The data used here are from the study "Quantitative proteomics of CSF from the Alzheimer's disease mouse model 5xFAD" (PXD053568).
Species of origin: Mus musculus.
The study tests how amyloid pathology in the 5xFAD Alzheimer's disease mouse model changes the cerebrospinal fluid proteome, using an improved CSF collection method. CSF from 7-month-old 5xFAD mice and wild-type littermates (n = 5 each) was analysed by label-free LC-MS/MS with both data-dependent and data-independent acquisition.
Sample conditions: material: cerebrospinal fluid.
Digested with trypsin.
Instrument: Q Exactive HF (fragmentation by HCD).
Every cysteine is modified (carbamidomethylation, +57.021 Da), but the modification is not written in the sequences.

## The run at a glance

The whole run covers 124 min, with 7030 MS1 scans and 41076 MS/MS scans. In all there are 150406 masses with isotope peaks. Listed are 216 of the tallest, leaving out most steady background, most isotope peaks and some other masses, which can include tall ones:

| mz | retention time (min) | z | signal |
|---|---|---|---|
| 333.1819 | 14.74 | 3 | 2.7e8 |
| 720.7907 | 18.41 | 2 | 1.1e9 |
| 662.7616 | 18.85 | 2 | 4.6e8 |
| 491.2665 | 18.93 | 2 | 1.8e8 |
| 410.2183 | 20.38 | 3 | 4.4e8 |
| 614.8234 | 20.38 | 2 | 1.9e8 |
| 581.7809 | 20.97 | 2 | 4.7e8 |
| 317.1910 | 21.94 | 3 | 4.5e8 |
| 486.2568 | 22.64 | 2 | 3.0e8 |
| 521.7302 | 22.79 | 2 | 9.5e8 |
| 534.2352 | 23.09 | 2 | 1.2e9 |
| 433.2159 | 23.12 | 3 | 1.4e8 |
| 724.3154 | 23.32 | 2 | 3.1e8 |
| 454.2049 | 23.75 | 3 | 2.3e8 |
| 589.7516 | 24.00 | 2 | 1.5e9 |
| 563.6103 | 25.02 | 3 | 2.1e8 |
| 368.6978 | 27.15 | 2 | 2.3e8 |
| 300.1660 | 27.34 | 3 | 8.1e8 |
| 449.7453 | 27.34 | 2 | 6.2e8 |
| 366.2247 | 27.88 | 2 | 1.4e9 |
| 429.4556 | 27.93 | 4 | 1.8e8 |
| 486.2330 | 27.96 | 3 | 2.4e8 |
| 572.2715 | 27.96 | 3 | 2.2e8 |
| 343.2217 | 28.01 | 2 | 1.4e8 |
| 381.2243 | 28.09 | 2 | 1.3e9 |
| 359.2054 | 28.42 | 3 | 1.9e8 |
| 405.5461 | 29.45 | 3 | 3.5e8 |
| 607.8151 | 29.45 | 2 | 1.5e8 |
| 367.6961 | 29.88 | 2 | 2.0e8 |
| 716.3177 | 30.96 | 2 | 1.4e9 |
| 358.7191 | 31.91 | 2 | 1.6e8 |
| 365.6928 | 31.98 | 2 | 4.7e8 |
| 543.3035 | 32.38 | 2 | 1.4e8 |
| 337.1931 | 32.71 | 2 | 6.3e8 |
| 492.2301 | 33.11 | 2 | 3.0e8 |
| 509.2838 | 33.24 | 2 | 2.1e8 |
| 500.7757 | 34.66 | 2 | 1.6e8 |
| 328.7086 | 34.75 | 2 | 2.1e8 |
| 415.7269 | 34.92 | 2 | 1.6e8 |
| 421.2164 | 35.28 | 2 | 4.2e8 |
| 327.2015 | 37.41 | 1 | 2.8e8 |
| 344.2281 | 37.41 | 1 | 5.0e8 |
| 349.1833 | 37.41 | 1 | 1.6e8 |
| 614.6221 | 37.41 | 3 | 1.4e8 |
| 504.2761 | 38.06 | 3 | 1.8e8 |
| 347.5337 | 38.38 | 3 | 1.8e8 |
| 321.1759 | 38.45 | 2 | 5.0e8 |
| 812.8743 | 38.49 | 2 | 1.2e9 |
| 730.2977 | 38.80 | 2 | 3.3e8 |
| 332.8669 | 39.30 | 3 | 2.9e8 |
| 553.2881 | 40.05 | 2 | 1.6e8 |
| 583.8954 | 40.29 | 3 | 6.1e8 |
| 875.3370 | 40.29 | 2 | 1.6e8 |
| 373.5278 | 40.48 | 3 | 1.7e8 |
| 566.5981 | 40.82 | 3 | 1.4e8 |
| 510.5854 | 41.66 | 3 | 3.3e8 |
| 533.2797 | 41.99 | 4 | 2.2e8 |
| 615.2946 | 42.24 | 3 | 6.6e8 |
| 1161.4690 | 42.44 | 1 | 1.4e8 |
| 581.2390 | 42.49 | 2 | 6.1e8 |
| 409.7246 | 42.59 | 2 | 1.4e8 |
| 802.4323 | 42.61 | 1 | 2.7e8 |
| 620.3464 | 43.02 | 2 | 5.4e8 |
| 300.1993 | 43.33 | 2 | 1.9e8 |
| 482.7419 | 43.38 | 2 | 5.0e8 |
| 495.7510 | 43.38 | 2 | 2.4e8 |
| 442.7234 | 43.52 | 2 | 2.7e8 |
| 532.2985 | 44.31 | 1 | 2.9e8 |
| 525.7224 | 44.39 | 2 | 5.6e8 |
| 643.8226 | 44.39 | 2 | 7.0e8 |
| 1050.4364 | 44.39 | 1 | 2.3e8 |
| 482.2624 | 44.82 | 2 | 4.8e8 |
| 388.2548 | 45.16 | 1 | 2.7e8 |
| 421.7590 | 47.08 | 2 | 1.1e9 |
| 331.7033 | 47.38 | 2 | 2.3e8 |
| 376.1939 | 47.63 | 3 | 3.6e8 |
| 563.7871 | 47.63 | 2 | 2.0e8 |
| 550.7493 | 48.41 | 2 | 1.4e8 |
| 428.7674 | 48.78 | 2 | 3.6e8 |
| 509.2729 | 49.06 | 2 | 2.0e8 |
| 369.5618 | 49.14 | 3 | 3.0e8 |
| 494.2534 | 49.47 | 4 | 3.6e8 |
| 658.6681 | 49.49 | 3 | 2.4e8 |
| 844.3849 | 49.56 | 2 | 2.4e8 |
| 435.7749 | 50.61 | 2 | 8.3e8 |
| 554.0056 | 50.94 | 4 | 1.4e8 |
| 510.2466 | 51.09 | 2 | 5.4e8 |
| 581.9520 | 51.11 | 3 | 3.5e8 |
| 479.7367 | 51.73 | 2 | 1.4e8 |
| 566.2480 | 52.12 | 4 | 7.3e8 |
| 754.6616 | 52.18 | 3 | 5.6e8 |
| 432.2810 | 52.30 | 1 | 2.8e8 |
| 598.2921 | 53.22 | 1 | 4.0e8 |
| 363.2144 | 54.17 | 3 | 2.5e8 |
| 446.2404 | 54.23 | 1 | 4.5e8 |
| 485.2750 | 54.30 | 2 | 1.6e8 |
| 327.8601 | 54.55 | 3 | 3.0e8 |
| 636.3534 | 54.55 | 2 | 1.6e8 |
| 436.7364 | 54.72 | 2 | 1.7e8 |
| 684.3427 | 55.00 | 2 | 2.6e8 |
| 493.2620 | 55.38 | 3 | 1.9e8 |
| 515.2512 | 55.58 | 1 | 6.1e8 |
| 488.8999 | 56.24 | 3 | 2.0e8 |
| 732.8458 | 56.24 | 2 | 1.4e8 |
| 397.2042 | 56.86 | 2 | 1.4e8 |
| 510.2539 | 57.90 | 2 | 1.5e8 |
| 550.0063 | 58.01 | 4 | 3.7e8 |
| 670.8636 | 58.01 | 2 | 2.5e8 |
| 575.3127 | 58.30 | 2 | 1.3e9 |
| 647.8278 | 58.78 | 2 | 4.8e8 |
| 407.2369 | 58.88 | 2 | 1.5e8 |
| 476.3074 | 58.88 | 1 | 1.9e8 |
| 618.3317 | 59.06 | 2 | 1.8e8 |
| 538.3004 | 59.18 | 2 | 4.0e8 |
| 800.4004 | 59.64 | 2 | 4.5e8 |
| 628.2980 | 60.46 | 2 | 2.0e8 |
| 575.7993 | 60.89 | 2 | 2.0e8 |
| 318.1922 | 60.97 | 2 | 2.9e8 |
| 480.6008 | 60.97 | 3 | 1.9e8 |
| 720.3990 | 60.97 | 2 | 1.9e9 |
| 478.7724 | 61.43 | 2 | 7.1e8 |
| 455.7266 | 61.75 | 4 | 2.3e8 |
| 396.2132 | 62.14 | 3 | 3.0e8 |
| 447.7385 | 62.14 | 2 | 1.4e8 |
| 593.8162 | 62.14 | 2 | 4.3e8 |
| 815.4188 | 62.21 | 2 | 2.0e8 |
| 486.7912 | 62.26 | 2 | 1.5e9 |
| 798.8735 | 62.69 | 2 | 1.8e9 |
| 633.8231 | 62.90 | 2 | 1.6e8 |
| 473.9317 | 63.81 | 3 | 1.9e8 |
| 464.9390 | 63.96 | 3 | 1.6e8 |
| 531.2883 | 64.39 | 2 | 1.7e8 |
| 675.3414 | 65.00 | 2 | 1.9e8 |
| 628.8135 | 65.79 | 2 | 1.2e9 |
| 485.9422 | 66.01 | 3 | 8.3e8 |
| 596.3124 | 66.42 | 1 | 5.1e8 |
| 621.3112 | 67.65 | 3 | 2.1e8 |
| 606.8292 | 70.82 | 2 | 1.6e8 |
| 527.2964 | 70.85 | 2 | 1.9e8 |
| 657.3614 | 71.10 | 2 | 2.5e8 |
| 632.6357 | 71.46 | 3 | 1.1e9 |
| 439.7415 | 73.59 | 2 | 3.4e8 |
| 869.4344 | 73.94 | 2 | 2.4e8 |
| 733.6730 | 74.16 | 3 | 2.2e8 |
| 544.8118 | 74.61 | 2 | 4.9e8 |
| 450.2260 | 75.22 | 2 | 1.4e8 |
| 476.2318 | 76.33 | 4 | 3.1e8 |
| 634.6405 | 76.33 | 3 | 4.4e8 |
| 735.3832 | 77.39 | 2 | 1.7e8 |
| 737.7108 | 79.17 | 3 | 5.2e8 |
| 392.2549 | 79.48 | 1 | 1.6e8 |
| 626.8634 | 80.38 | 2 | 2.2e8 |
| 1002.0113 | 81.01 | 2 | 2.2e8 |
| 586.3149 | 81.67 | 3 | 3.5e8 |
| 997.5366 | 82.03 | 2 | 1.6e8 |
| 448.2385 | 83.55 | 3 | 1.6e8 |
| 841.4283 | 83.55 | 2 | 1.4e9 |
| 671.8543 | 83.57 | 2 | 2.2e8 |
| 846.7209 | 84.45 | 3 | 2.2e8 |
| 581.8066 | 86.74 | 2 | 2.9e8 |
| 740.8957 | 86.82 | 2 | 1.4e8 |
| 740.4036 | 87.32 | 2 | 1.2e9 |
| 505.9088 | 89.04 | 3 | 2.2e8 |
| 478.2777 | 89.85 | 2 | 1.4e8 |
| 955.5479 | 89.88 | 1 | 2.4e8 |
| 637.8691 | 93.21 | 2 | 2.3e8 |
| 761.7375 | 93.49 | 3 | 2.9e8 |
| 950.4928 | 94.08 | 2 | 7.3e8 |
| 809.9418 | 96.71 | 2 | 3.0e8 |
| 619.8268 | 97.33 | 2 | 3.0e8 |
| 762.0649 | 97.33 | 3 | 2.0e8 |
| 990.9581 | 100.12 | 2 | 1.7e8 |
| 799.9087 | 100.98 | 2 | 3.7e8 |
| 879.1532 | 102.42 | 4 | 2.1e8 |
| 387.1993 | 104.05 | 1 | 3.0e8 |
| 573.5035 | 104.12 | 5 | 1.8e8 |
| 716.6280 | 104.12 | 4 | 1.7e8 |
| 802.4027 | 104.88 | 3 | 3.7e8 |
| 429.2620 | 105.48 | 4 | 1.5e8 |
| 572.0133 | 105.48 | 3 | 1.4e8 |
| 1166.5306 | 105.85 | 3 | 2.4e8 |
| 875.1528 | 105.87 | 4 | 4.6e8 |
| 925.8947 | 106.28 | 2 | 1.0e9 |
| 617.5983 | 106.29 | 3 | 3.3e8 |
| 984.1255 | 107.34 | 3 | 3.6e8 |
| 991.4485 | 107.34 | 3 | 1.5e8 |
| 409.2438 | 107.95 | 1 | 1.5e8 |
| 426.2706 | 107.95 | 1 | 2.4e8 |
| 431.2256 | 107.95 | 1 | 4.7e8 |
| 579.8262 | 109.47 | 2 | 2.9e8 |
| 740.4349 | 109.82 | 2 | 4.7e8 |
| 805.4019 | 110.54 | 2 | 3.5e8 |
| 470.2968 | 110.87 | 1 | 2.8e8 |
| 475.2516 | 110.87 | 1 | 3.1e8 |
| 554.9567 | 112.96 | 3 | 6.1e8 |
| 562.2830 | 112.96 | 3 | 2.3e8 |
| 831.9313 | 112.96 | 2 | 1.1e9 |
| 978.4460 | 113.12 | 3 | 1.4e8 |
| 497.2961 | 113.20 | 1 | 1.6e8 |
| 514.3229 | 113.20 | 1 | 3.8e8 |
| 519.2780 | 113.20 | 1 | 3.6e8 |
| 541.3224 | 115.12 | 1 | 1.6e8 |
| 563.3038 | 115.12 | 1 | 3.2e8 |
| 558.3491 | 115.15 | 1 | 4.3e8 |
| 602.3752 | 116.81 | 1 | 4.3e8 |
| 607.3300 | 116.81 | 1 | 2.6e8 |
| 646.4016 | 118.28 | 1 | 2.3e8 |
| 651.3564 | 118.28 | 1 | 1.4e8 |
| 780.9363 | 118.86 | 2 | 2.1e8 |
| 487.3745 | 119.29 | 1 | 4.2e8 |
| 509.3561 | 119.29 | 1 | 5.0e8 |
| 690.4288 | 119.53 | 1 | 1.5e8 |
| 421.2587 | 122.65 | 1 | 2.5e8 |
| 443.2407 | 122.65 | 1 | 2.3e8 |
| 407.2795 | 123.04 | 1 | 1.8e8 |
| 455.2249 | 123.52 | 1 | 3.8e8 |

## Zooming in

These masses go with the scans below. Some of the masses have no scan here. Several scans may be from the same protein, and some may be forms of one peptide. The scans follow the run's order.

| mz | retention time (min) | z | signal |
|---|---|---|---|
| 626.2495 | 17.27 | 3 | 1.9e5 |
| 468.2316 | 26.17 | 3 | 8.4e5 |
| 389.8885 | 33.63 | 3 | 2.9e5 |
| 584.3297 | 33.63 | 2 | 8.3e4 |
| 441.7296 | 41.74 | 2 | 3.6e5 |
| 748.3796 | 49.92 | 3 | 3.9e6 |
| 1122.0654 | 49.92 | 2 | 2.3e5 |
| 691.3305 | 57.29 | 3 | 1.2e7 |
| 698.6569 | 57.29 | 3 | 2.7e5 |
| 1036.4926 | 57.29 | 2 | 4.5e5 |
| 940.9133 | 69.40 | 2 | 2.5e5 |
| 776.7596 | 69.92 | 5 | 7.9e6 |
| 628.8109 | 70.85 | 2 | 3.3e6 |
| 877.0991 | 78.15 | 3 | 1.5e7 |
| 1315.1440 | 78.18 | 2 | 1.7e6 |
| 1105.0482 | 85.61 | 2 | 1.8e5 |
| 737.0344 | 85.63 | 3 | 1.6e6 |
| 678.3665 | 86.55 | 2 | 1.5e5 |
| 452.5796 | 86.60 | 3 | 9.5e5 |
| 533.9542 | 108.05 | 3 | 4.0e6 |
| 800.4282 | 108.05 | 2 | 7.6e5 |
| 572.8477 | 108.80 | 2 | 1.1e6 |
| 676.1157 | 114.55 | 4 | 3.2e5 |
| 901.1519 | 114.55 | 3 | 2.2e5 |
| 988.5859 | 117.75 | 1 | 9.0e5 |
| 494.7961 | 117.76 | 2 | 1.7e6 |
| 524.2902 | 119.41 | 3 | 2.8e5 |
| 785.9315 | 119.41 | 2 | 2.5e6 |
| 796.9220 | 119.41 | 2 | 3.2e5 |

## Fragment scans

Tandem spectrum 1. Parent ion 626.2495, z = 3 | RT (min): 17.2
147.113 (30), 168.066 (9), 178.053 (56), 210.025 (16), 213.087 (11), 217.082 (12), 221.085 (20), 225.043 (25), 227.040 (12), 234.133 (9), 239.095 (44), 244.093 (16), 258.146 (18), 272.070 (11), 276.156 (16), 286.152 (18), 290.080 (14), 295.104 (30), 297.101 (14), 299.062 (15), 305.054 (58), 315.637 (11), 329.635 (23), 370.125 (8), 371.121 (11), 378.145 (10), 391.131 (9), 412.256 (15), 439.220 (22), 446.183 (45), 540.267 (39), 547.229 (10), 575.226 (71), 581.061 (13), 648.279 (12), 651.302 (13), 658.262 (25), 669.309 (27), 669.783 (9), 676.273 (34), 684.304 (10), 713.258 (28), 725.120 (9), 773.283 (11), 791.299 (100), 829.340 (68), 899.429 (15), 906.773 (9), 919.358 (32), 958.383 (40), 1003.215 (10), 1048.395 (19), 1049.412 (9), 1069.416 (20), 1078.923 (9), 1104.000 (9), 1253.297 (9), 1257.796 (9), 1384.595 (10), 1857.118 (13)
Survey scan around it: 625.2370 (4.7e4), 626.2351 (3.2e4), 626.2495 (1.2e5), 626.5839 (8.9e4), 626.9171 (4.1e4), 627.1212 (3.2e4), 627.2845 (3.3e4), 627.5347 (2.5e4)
Matched peaks:
y1 147.113
y2 276.156
y3 439.220
y4 540.267
y5 669.309
y6 829.340
y7 958.383
b2 286.152
b3 446.183
b4 575.226
b5 676.273
b6 791.299
b7 919.358
b8 1048.395
y2-H2O 258.146
y5-H2O 651.302
y8-NH3 1069.416
b5-H2O 658.262
b5-H2O^2 329.635
b6-H2O 773.283
a4 547.229
a5 648.279
int TD 217.082
int DQ 244.093
int EC-H2O 272.070
int EC 290.080
int CET 391.131
Best hit: RECETDQECETYEK
Match probability: 0.99
Protein: WAP, Kazal, immunoglobulin, Kunitz and NTR domain-containing protein 2 (Wfikkn2, Q7TQN3)

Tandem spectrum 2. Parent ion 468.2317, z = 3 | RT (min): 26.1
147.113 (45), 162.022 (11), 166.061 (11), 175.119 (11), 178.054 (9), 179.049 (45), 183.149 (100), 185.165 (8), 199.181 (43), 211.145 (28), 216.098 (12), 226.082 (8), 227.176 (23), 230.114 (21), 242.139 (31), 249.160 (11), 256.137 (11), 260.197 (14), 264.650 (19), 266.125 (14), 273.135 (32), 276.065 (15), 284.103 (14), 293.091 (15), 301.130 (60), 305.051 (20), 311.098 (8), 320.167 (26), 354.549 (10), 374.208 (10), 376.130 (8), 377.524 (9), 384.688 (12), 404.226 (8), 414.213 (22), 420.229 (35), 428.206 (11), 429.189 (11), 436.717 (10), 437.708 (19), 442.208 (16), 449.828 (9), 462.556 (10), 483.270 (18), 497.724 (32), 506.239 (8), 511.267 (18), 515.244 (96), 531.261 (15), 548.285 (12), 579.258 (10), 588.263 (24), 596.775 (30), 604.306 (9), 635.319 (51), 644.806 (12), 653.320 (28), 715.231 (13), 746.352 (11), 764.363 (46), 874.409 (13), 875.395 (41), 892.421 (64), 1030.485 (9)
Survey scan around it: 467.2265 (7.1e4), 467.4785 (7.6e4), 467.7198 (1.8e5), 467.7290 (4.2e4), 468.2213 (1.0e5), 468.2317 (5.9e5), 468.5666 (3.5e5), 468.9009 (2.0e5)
Matched peaks:
y1 147.113
y2 260.197
y3 420.229
y4 548.285
y5 635.319
y6 764.363
y7 892.421
y8^2 515.244
y9^2 596.775
y10^2 653.320
b2 211.145
b3 374.208
b4 511.267
b4^2 256.137
b5^2 320.167
b6^2 384.688
b7^2 428.206
y4-NH3 531.261
y6-H2O 746.352
y7-H2O 874.409
y7-NH3 875.395
y7-H2O^2 437.708
y8-H2O^2 506.239
y9-NH3^2 588.263
y10-NH3^2 644.806
a2 183.149
a4 483.270
parent-NH3^3 462.556
int SQ 216.098
int HQ 266.125
int YH-CO 273.135
int YH 301.130
int SQC 376.130
int IYH 414.213
int YHQ 429.189
Best hit: PIYHQESQCLK
Match probability: 0.99
Protein: Ephrin-A1 (Efna1, P52793)

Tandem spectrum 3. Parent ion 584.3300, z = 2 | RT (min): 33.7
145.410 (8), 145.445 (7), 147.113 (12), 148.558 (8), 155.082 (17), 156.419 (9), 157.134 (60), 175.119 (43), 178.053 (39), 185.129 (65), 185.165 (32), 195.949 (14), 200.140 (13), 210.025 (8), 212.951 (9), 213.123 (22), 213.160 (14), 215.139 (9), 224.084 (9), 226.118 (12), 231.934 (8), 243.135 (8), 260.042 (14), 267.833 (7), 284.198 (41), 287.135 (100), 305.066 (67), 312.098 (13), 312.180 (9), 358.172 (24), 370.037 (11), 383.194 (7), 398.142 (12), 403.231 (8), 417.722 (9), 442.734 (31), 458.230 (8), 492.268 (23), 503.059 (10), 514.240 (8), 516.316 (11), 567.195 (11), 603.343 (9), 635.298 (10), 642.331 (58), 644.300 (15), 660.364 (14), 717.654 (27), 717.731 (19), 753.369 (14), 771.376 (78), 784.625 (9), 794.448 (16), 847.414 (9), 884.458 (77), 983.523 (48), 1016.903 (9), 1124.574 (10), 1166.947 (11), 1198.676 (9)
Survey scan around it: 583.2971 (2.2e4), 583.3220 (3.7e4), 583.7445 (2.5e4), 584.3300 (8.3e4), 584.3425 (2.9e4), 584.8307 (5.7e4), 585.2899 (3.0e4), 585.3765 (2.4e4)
Matched peaks:
y1 175.119
y2 312.180
y5 642.331
y6 771.376
y7 884.458
y7^2 442.734
y8 983.523
y8^2 492.268
b2 185.129
b3 284.198
y6-H2O 753.369
a2 157.134
int IV-CO 185.165
int IV 213.160
int LE-CO 215.139
int LE 243.135
Best hit: AIVLETTQHR
Match probability: 0.99
Protein: Fractalkine (Cx3cl1, O35188)

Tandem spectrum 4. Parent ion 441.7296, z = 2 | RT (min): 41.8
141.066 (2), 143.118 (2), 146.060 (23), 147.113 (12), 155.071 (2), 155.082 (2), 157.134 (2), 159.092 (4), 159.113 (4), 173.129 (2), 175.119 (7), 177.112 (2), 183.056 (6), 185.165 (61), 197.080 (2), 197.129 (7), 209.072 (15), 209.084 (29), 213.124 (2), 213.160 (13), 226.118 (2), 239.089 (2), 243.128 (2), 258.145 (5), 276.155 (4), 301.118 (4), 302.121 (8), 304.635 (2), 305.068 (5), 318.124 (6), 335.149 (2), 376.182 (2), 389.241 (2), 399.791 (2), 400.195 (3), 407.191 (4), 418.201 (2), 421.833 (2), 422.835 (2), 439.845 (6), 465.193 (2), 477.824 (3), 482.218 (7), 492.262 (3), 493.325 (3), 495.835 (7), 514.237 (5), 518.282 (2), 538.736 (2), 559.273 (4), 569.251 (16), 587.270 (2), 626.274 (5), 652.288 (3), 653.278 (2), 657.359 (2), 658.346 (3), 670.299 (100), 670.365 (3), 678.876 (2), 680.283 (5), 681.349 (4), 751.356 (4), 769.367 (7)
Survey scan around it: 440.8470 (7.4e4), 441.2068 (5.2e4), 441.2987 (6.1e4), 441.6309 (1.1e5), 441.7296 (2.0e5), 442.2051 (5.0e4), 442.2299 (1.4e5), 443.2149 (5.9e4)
Matched peaks:
y1 175.119
y2 335.149
y3 482.218
y4 569.251
y5 670.299
y6 769.367
b2 213.160
y2-NH3 318.124
y3-NH3 465.193
y5-H2O 652.288
y5-NH3 653.278
y6-H2O 751.356
y6-H2O^2 376.182
a2 185.165
Best hit: LVTSFCR
Match probability: 0.99
Protein: WAP, Kazal, immunoglobulin, Kunitz and NTR domain-containing protein 2 (Wfikkn2, Q7TQN3)

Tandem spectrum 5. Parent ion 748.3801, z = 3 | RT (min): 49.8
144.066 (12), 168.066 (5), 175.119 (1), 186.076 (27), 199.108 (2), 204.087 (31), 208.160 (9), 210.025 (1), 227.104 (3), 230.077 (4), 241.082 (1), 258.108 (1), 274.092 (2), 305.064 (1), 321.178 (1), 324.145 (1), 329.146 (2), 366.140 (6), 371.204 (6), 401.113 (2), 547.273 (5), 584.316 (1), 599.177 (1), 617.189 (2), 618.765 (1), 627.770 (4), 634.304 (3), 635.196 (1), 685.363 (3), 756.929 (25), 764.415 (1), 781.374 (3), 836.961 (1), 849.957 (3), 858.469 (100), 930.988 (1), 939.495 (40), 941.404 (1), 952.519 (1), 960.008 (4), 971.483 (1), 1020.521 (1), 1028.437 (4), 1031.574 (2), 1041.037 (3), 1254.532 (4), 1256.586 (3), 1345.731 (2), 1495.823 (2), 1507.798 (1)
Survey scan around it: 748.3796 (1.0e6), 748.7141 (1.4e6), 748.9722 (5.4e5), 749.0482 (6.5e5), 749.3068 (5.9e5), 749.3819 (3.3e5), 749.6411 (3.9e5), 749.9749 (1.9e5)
Matched peaks:
y1 175.119
b3 371.204
b5 584.316
b6 685.363
b9 952.519
oxonium HexNAc fragment 144.066
oxonium HexNAc-2H2O 168.066
oxonium HexNAc-H2O 186.076
oxonium HexNAc 204.087
oxonium HexHexNAc 366.140
Y0^2 756.929
Y1^2 858.469
Y2^2 960.008
Y3^2 1041.037
int TP 199.108
int DN 230.077
int VDN 329.146
Best hit: RVDN[+730.2644]VTPGITLATR
Match probability: 0.90
Protein: Fractalkine (Cx3cl1, O35188)

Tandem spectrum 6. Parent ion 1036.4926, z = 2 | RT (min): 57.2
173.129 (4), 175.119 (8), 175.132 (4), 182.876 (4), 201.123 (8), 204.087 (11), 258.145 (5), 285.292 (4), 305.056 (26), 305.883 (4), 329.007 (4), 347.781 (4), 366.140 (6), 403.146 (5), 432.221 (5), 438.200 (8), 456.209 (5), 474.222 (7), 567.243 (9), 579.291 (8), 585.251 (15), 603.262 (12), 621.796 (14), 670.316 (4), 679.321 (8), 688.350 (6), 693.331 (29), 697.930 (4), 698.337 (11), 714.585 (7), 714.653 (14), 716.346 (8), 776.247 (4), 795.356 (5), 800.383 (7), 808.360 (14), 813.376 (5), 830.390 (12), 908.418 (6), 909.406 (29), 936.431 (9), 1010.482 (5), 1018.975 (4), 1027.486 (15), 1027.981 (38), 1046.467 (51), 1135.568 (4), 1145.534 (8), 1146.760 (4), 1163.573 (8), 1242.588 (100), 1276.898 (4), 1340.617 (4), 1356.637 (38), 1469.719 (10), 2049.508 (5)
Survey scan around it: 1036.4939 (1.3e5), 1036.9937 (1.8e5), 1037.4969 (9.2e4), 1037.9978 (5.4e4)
Matched peaks:
y1 175.119
y3 432.221
y4 579.291
y5 693.331
y6 808.360
y7 909.406
y8 1046.467
y9 1145.534
y10 1242.588
y10^2 621.796
y11 1356.637
y12 1469.719
y16^2 936.431
b2 201.123
b3 258.145
b5 474.222
b6 603.262
b7 716.346
b8 830.390
b11 1163.573
b5-H2O 456.209
b6-H2O 585.251
b7-H2O 698.337
a2 173.129
a7 688.350
a11 1135.568
parent-H2O^2 1027.486
parent-NH3^2 1027.981
int GSEE 403.146
Best hit: SLGSEEINPVHTDNFQER
Match probability: 0.99
Protein: Fractalkine (Cx3cl1, O35188)

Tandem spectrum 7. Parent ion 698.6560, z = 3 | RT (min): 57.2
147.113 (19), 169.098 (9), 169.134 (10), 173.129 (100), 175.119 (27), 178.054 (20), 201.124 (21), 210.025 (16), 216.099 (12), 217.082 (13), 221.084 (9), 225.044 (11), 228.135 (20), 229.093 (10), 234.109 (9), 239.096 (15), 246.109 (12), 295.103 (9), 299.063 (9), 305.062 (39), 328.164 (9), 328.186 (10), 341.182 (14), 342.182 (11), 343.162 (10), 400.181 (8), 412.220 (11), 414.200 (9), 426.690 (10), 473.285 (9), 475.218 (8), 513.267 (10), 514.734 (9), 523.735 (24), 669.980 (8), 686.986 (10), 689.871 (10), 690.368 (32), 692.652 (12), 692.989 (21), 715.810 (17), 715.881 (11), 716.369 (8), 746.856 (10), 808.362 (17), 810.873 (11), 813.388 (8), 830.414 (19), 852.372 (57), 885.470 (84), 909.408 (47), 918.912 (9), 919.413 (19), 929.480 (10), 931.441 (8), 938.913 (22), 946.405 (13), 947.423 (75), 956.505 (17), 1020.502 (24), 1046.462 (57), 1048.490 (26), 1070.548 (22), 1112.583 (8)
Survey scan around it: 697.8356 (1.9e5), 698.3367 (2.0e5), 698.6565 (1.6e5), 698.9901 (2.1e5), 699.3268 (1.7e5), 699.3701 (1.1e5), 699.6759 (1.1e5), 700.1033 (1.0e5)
Matched peaks:
y1 175.119
y6 808.362
y7 909.408
y8 1046.462
y8^2 523.735
y13^2 810.873
y15^2 918.912
y16^2 947.423
b2 201.124
b8 852.372
b10 1048.490
y8-H2O^2 514.734
y16-NH3^2 938.913
a2 173.129
a10 1020.502
parent-H2O^3 692.652
int SE 217.082
int IN 228.135
parent-H2O^3 iso1 692.989
y15^2 iso1 919.413
Best hit: SLGSEEINPVHTDNFQER with a sodium ion in place of a proton (+21.982 Da); the site is not settled
Match probability: 0.40
Could also be: none of these [0.60]
Protein: Fractalkine (Cx3cl1, O35188), if the peptide is right

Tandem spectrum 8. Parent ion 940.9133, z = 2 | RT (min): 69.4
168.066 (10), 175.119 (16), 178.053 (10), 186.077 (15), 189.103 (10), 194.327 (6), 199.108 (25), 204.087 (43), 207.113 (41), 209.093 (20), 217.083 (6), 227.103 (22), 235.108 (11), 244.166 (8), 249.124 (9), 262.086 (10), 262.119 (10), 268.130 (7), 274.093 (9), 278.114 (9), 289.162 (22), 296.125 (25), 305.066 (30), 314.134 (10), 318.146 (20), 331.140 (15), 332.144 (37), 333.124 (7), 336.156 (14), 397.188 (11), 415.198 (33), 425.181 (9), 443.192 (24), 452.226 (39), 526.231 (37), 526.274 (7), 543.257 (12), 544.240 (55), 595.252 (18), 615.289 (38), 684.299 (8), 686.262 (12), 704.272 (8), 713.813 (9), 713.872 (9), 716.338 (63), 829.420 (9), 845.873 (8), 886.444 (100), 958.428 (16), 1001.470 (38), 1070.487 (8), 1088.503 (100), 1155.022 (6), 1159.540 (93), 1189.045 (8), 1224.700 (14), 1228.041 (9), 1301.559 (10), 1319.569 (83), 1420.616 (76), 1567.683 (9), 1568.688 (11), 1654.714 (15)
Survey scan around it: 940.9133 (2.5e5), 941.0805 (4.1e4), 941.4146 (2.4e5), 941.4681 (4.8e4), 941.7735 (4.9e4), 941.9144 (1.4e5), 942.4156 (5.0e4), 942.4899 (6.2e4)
Matched peaks:
y1 175.119
y2 289.162
y3 452.226
y4 615.289
y5 716.338
y6 829.420
y7 886.444
y8 1001.470
y9 1088.503
y10 1159.540
y11 1319.569
y12 1420.616
y13 1567.683
y14 1654.714
b2 227.103
b3 314.134
y9-H2O 1070.487
y11-H2O 1301.559
b2-H2O 209.093
b3-H2O 296.125
b4-H2O 443.192
b5-H2O 544.240
b6-H2O 704.272
a2 199.108
int SF-CO 207.113
int SF 235.108
int FT 249.124
int TC 262.086
int YN 278.114
int SFT-H2O 318.146
int TCA 333.124
int SFT 336.156
y13 iso1 1568.688
Best hit: EPSFTCASDGLTYYNR
Match probability: 0.99
Protein: WAP, Kazal, immunoglobulin, Kunitz and NTR domain-containing protein 2 (Wfikkn2, Q7TQN3) (or a close relative)

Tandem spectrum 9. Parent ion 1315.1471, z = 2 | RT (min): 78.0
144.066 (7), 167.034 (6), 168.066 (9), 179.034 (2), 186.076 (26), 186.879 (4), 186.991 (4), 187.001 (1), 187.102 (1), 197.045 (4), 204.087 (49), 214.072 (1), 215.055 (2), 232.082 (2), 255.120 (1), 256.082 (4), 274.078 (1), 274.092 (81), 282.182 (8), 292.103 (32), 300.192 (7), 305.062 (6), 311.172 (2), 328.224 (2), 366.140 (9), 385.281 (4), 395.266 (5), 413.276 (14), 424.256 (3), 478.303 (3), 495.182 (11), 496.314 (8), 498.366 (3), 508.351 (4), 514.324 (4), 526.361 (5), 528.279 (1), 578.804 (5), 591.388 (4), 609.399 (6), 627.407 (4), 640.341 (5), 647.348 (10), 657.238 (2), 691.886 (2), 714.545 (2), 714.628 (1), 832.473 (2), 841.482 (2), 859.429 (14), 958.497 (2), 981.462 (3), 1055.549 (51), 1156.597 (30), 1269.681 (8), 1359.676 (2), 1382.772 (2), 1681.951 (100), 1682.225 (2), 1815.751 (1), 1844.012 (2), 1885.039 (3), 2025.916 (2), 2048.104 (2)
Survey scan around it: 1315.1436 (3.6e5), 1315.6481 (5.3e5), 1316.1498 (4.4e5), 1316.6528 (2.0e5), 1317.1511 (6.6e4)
Matched peaks:
y6 647.348
y8 859.429
y9 958.497
y10 1055.549
y10^2 528.279
y11 1156.597
y11^2 578.804
y12 1269.681
y13 1382.772
y13^2 691.886
b3 300.192
b4 413.276
b5 526.361
b6 627.407
b3-H2O 282.182
b4-H2O 395.266
b5-H2O 508.351
b6-H2O 609.399
a4 385.281
a5 498.366
oxonium HexNAc fragment 144.066
oxonium HexNAc-2H2O 168.066
oxonium HexNAc-H2O 186.076
oxonium HexNAc 204.087
oxonium NeuAc-H2O 274.092
oxonium NeuAc 292.103
oxonium HexHexNAc 366.140
oxonium HexHexNAcNeuAc 657.238
Y0^2 841.482
Y0 1681.951
Y1 1885.039
int LIT 328.224
Best hit: LSVLITPVPDTQAATR and O-linked sugar of composition HexNAc1Hex1NeuAc2 (+947.323 Da), position not fixed by the fragments
Match probability: 0.90
Protein: Fractalkine (Cx3cl1, O35188)

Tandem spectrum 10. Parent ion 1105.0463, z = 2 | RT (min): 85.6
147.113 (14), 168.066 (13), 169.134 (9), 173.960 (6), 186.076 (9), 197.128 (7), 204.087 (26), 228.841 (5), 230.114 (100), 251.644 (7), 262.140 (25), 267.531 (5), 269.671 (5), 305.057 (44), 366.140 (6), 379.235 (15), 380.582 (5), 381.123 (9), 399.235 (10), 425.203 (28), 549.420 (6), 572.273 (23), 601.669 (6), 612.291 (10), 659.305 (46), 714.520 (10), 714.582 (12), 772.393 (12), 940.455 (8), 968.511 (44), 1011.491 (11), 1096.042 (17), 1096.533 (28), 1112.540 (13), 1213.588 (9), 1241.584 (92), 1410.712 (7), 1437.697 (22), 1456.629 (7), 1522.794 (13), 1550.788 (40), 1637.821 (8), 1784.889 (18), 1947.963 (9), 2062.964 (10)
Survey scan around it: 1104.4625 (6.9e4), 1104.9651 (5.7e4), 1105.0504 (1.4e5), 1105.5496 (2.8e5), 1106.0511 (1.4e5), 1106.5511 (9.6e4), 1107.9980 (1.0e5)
Matched peaks:
y1 147.113
y2 262.140
y3 425.203
y4 572.273
y5 659.305
y6 772.393
y8 968.511
b3 399.235
b7 940.455
b8 1011.491
b9 1112.540
b10 1241.584
b12 1437.697
b13 1550.788
b14 1637.821
b15 1784.889
b16 1947.963
b17 2062.964
b10-H2O^2 612.291
a10 1213.588
a13 1522.794
parent-H2O^2 1096.042
parent-NH3^2 1096.533
int PV-CO 169.134
int PV 197.128
Best hit: RLETYYNATEPVISFYDK
Match probability: 0.99
Protein: Adenylate kinase isoenzyme 1 (Ak1, Q9R0Y5)

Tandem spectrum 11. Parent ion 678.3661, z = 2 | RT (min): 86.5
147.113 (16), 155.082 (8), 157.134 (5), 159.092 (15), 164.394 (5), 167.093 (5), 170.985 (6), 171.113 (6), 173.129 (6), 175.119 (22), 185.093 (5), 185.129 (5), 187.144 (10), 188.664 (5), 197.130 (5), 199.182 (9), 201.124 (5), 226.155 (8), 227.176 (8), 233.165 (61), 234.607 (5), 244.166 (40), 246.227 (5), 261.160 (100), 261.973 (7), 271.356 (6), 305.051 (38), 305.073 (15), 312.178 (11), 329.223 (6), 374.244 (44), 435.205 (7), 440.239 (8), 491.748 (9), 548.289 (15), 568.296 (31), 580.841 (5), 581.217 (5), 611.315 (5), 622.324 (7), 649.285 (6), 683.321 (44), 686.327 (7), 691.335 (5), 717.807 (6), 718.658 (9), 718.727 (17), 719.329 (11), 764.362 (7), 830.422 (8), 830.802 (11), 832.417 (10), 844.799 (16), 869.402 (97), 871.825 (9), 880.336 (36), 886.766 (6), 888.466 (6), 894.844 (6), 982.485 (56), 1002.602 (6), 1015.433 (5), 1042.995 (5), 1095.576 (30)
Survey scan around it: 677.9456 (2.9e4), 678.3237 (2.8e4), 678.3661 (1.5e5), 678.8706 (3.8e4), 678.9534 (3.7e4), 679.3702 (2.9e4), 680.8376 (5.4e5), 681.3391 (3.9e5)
Matched peaks:
y1 175.119
y2 312.178
y3 440.239
y4 568.296
y5 683.321
y6 869.402
y6^2 435.205
y7 982.485
y7^2 491.748
y8 1095.576
y8^2 548.289
b2 261.160
b3 374.244
a2 233.165
int LL-CO 199.182
int LL 227.176
immonium W 159.092
Best hit: LFLLWDQQHR
Match probability: 0.99
Protein: Plasma protease C1 inhibitor (Serping1, P97290)

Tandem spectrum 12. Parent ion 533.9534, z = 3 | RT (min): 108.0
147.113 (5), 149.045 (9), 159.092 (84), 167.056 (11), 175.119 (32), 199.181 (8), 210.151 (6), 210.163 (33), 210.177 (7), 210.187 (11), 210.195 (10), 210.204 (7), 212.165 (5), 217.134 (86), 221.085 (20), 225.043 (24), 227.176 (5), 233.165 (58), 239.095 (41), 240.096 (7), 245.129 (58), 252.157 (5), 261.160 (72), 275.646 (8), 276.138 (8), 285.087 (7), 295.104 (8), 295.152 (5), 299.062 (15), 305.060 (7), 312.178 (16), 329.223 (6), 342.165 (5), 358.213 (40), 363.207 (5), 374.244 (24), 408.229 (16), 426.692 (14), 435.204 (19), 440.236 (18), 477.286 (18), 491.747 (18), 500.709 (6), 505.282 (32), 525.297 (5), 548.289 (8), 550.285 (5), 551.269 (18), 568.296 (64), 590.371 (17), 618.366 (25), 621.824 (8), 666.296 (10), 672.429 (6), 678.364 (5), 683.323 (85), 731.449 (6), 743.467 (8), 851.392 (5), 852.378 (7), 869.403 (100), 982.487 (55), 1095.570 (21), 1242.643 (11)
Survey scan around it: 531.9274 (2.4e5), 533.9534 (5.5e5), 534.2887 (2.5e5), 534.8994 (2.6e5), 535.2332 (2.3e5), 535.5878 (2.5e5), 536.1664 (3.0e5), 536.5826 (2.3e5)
Relative to scan 11, this peptide measures about 244.12 Da heavier. Shared peaks include that scan's y4, y5, y6, y6^2, y7, y7^2, y8 and y8^2. Moved by the same mass: that scan's b2 to 505.282 (b4 here), b3 to 618.366 (b5 here).
Matched peaks:
y1 175.119
y2 312.178
y3 440.236
y4 568.296
y5 683.323
y5^2 342.165
y6 869.403
y6^2 435.204
y7 982.487
y7^2 491.747
y8 1095.570
y8^2 548.289
y9 1242.643
y9^2 621.824
y10^2 678.364
b2 245.129
b3 358.213
b4 505.282
b5 618.366
b6 731.449
y2-NH3 295.152
y4-H2O 550.285
y4-NH3 551.269
y4-NH3^2 276.138
y5-NH3 666.296
y6-H2O 851.392
y6-NH3 852.378
y6-NH3^2 426.692
a2 217.134
a4 477.286
a5 590.371
int LL-CO 199.181
int LL 227.176
int FL-CO 233.165
int FL 261.160
int LFL 374.244
int FLF 408.229
immonium W 159.092
Best hit: PFLFLLWDQQHR
Match probability: 0.99
Protein: Plasma protease C1 inhibitor (Serping1, P97290)

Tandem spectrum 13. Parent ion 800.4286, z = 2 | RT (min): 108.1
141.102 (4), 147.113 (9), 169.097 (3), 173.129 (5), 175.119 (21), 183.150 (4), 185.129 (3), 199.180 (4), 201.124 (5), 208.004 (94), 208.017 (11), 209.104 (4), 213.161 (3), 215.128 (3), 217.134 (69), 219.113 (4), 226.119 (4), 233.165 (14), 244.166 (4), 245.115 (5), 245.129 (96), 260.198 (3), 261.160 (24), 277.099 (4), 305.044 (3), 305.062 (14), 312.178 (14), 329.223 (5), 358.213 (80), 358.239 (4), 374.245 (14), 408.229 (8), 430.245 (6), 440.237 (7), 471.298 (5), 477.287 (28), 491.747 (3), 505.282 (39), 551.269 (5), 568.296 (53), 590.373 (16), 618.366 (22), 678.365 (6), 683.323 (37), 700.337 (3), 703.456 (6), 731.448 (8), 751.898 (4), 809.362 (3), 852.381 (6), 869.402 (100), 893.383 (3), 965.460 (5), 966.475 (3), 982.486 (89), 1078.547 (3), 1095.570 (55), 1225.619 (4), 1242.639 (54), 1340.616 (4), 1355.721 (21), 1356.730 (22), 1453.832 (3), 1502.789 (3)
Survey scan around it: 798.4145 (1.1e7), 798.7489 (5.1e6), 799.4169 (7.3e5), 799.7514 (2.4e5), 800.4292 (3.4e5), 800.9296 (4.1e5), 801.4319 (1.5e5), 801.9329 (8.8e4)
The same neutral mass as scan 12, at another charge and at about the same time. Recurring here: that scan's y4, y5, y6, y7, y7^2, y8, y9 and y10^2.
Matched peaks:
y1 175.119
y2 312.178
y3 440.237
y4 568.296
y5 683.323
y6 869.402
y7 982.486
y7^2 491.747
y8 1095.570
y9 1242.639
y10 1355.721
y10^2 678.365
y11 1502.789
y11^2 751.898
b2 245.129
b3 358.213
b4 505.282
b5 618.366
b6 731.448
y4-NH3 551.269
y6-NH3 852.381
y7-NH3 965.460
y8-NH3 1078.547
y9-NH3 1225.619
a2 217.134
a4 477.287
a5 590.373
a6 703.456
int FL-CO 233.165
int FL 261.160
int LFL 374.245
int FLF 408.229
y10 iso1 1356.730
Best hit: PFLFLLWDQQHR
Match probability: 0.99
Protein: Plasma protease C1 inhibitor (Serping1, P97290)

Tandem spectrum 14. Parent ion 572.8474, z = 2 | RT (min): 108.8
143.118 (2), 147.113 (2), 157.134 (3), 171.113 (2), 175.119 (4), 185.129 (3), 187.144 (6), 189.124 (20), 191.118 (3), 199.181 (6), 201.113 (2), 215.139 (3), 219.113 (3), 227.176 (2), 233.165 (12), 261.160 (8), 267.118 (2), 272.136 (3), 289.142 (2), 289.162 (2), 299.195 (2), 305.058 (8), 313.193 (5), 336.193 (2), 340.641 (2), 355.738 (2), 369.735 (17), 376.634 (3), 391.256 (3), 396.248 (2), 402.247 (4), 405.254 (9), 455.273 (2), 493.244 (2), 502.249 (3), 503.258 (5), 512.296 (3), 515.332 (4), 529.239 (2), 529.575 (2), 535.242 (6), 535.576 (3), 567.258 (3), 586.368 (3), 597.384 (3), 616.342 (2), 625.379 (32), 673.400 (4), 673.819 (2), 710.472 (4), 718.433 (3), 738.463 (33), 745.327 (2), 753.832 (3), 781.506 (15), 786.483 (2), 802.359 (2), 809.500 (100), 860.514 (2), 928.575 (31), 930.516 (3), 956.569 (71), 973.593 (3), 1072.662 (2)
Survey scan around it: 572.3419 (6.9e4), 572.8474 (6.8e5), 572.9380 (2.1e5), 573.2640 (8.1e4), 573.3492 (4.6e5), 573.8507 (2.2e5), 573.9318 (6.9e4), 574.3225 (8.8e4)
Matched peaks:
y2 189.124
y3 336.193
b4 455.273
b5 512.296
b6 625.379
b6^2 313.193
b7 738.463
b7^2 369.735
b8 809.500
b8^2 405.254
b9 956.569
y2-H2O 171.113
b8-H2O^2 396.248
a6 597.384
a7 710.472
a8 781.506
a9 928.575
int LA-CO 157.134
int LA 185.129
int AF-CO 191.118
int LL-CO 199.181
int AF 219.113
int LL 227.176
int FL-CO 233.165
int FL 261.160
Best hit: RQAVGLLAFLG
Match probability: 0.99
Protein: Fractalkine (Cx3cl1, O35188)

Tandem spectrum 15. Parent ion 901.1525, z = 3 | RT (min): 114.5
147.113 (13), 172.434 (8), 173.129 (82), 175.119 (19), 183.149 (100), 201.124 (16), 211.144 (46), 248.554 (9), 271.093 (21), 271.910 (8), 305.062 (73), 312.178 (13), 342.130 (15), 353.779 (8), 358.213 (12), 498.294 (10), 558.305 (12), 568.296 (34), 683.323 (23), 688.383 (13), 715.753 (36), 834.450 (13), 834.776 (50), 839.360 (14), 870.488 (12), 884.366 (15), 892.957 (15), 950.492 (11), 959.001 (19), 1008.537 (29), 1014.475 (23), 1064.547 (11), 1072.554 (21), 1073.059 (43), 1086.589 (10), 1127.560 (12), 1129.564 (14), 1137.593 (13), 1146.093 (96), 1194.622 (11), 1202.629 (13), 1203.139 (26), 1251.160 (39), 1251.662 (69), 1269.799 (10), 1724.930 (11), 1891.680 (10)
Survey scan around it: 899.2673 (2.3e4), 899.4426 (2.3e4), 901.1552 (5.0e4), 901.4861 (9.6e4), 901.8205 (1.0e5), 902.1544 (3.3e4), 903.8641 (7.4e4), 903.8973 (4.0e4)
Against scan 13, this peptide measures about 1101.59 Da heavier. The peaks in common include that scan's y1, y2, y4 and y5.
Matched peaks:
y1 175.119
y2 312.178
y4 568.296
y5 683.323
y7 1014.475
y8 1127.560
y16^2 1072.554
y17^2 1146.093
y18^2 1202.629
y19^2 1251.160
b2 201.124
y6-NH3 884.366
a2 173.129
int PIF 358.213
y16^2 iso1 1073.059
y18^2 iso1 1203.139
y19^2 iso1 1251.662
Best hit: SLPIFEVQRPFLFLLW[+31.9898]DQQHR
Match probability: 0.90
Protein: Plasma protease C1 inhibitor (Serping1, P97290)

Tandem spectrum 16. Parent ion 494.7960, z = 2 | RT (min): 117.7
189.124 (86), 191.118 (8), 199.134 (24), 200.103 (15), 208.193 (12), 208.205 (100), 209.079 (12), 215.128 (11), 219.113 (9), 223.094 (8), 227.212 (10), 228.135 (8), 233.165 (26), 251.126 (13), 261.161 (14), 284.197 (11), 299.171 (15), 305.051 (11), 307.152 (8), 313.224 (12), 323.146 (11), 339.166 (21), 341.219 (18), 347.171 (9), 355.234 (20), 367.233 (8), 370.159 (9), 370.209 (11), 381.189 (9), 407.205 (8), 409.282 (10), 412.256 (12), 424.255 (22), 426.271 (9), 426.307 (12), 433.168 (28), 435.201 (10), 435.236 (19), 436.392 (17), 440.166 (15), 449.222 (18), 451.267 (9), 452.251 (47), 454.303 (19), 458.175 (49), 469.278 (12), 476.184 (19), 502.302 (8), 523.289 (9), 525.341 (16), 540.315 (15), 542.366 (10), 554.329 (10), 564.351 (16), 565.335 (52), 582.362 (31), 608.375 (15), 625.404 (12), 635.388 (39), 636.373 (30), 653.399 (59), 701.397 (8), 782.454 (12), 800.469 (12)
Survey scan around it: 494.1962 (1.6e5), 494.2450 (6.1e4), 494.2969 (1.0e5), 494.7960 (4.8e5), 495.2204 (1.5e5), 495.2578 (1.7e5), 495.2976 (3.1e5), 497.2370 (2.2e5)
Against scan 14, the neutral mass is about 156.10 Da lighter. The peaks in common include scan 14's y2. Shifted by that mass: that scan's b4 to 299.171 (b3 here), b6 to 469.278 (b5 here), b7 to 582.362 (b6 here), b8 to 653.399 (b7 here), b9 to 800.469 (b8 here).
Matched peaks:
y2 189.124
b2 200.103
b3 299.171
b5 469.278
b6 582.362
b7 653.399
b8 800.469
b4-NH3 339.166
b5-H2O 451.267
b5-NH3 452.251
b6-H2O 564.351
b6-NH3 565.335
b7-H2O 635.388
b7-NH3 636.373
b8-H2O 782.454
a7 625.404
int AVG 228.135
int GLL 284.197
int AVGL 341.219
int GLLA 355.234
Best hit: QAVGLLAFLG
Match probability: 0.99
Protein: Fractalkine (Cx3cl1, O35188)

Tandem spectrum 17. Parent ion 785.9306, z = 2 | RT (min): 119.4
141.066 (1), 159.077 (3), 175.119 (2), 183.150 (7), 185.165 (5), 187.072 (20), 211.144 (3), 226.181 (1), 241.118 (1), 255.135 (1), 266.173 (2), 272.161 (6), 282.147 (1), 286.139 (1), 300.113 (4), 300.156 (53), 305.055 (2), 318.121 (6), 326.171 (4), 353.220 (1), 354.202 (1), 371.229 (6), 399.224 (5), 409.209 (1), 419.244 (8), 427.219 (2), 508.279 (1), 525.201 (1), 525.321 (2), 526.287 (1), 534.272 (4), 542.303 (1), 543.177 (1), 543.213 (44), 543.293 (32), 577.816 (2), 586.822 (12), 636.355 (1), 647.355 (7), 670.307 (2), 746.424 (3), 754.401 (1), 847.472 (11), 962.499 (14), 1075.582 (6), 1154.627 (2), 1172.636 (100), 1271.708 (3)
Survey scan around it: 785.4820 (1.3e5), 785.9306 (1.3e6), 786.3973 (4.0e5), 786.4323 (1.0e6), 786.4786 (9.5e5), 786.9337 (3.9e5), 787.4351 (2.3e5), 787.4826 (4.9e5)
Matched peaks:
y1 175.119
y3 419.244
y4 534.272
y5 647.355
y6 746.424
y7 847.472
y8 962.499
y9 1075.582
y10 1172.636
y10^2 586.822
y11 1271.708
y11^2 636.355
b2 187.072
b3 300.156
b4 399.224
y10-H2O 1154.627
y10-H2O^2 577.816
b3-H2O 282.147
a2 159.077
a3 272.161
a4 371.229
int PL-CO 183.150
int PL 211.144
int PLD 326.171
int PLDT 427.219
int PLDTV 526.287
Best hit: GELVPLDTVLDMLR
Match probability: 0.99
Protein: Adenylate kinase isoenzyme 1 (Ak1, Q9R0Y5)

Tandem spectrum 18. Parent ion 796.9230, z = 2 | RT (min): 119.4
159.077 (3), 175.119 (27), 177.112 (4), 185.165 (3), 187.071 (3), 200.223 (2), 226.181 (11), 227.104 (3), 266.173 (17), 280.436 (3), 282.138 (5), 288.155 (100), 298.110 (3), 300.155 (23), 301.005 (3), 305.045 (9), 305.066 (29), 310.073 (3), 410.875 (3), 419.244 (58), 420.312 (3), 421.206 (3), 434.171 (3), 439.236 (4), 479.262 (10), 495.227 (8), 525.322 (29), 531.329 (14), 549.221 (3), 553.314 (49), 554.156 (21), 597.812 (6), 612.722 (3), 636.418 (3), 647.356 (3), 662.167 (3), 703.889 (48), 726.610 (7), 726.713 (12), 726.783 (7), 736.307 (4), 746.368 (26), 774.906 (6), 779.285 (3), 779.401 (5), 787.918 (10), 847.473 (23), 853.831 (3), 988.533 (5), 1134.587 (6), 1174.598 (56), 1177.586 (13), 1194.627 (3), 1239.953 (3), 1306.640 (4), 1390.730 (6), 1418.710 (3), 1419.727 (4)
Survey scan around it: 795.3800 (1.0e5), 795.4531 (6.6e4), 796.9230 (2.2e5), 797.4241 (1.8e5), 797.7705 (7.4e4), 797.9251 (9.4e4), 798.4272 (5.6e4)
Relative to scan 17, the neutral mass is about 21.98 Da heavier. Recurring here: that scan's b2, b3, y1, y3, y5 and y7. Moved by the same mass, divided by the ion's charge: scan 17's y10 to 1194.627, y10^2 to 597.812.
Matched peaks:
y1 175.119
y3 419.244
y5 647.356
y7 847.473
y10 1194.627
y10^2 597.812
y12^2 703.889
b2 187.071
b3 300.155
b7 746.368
b11 1174.598
y10-NH3 1177.586
a2 159.077
parent-H2O^2 787.918
Best hit: GELVPLDTVLDMLR plus a sodium ion in place of a proton (+21.982 Da), site not determined
Match probability: 0.90
Protein: Adenylate kinase isoenzyme 1 (Ak1, Q9R0Y5)

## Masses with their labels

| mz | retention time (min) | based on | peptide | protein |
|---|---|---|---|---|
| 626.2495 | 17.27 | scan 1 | RECETDQECETYEK | Wfikkn2 |
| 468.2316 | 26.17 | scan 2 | PIYHQESQCLK | Efna1 |
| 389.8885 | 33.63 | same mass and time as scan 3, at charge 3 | AIVLETTQHR | Cx3cl1 |
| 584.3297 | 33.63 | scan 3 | AIVLETTQHR | Cx3cl1 |
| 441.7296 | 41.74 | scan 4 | LVTSFCR | Wfikkn2 |
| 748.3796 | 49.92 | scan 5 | RVDN[+730.2644]VTPGITLATR | Cx3cl1 |
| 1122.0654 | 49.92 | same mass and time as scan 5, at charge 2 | RVDN[+730.2644]VTPGITLATR | Cx3cl1 |
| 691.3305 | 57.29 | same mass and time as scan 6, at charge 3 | SLGSEEINPVHTDNFQER | Cx3cl1 |
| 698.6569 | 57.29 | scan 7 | SLGSEEINPVHTDNFQER + a sodium ion in place of a proton (+21.982 Da) (site open) (only a guess) | Cx3cl1, if the peptide is right |
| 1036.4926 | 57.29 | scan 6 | SLGSEEINPVHTDNFQER | Cx3cl1 |
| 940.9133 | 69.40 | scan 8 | EPSFTCASDGLTYYNR | Wfikkn2 (or a close relative) |
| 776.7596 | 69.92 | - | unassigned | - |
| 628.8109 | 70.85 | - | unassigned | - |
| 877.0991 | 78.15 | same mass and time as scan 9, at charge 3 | LSVLITPVPDTQAATR with O-linked sugar of composition HexNAc1Hex1NeuAc2 (+947.323 Da); the site is not settled | Cx3cl1 |
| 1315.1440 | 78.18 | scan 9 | LSVLITPVPDTQAATR + O-linked sugar of composition HexNAc1Hex1NeuAc2 (+947.323 Da) (site open) | Cx3cl1 |
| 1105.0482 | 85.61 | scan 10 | RLETYYNATEPVISFYDK | Ak1 |
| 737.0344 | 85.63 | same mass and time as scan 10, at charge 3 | RLETYYNATEPVISFYDK | Ak1 |
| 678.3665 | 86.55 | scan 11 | LFLLWDQQHR | Serping1 |
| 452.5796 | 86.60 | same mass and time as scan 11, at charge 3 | LFLLWDQQHR | Serping1 |
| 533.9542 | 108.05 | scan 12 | PFLFLLWDQQHR | Serping1 |
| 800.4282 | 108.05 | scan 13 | PFLFLLWDQQHR | Serping1 |
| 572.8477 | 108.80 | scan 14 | RQAVGLLAFLG | Cx3cl1 |
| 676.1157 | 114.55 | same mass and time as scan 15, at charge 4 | SLPIFEVQRPFLFLLW[+31.9898]DQQHR | Serping1 |
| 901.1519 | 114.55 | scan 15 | SLPIFEVQRPFLFLLW[+31.9898]DQQHR | Serping1 |
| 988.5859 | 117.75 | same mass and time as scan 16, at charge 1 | QAVGLLAFLG | Cx3cl1 |
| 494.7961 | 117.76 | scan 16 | QAVGLLAFLG | Cx3cl1 |
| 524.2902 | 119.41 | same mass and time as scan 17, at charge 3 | GELVPLDTVLDMLR | Ak1 |
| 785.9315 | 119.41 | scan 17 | GELVPLDTVLDMLR | Ak1 |
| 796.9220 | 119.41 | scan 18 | GELVPLDTVLDMLR and a sodium ion in place of a proton (+21.982 Da), position not fixed by the fragments | Ak1 |

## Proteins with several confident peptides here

- Scans 1, 4 and 8: 3 peptides of WAP, Kazal, immunoglobulin, Kunitz and NTR domain-containing protein 2 (Wfikkn2, Q7TQN3). These scans cover residues 59-72, 136-151 and 449-455 of its 571 residues. 1 of the peptides could also come from a close relative.
- Scans 3, 5, 6, 9, 14 and 16: 6 peptides of Fractalkine (Cx3cl1, O35188). These scans cover residues 62-71, 106-119, 259-276 and 322-348 of its 395 residues. Scan 7 may belong here too.
- Scans 10, 17 and 18: 2 peptides of Adenylate kinase isoenzyme 1 (Ak1, Q9R0Y5). These scans cover residues 64-77 and 149-166 of its 194 residues.
- Scans 11, 12, 13 and 15: 3 peptides of Plasma protease C1 inhibitor (Serping1, P97290). These scans cover residues 471-491 of its 504 residues.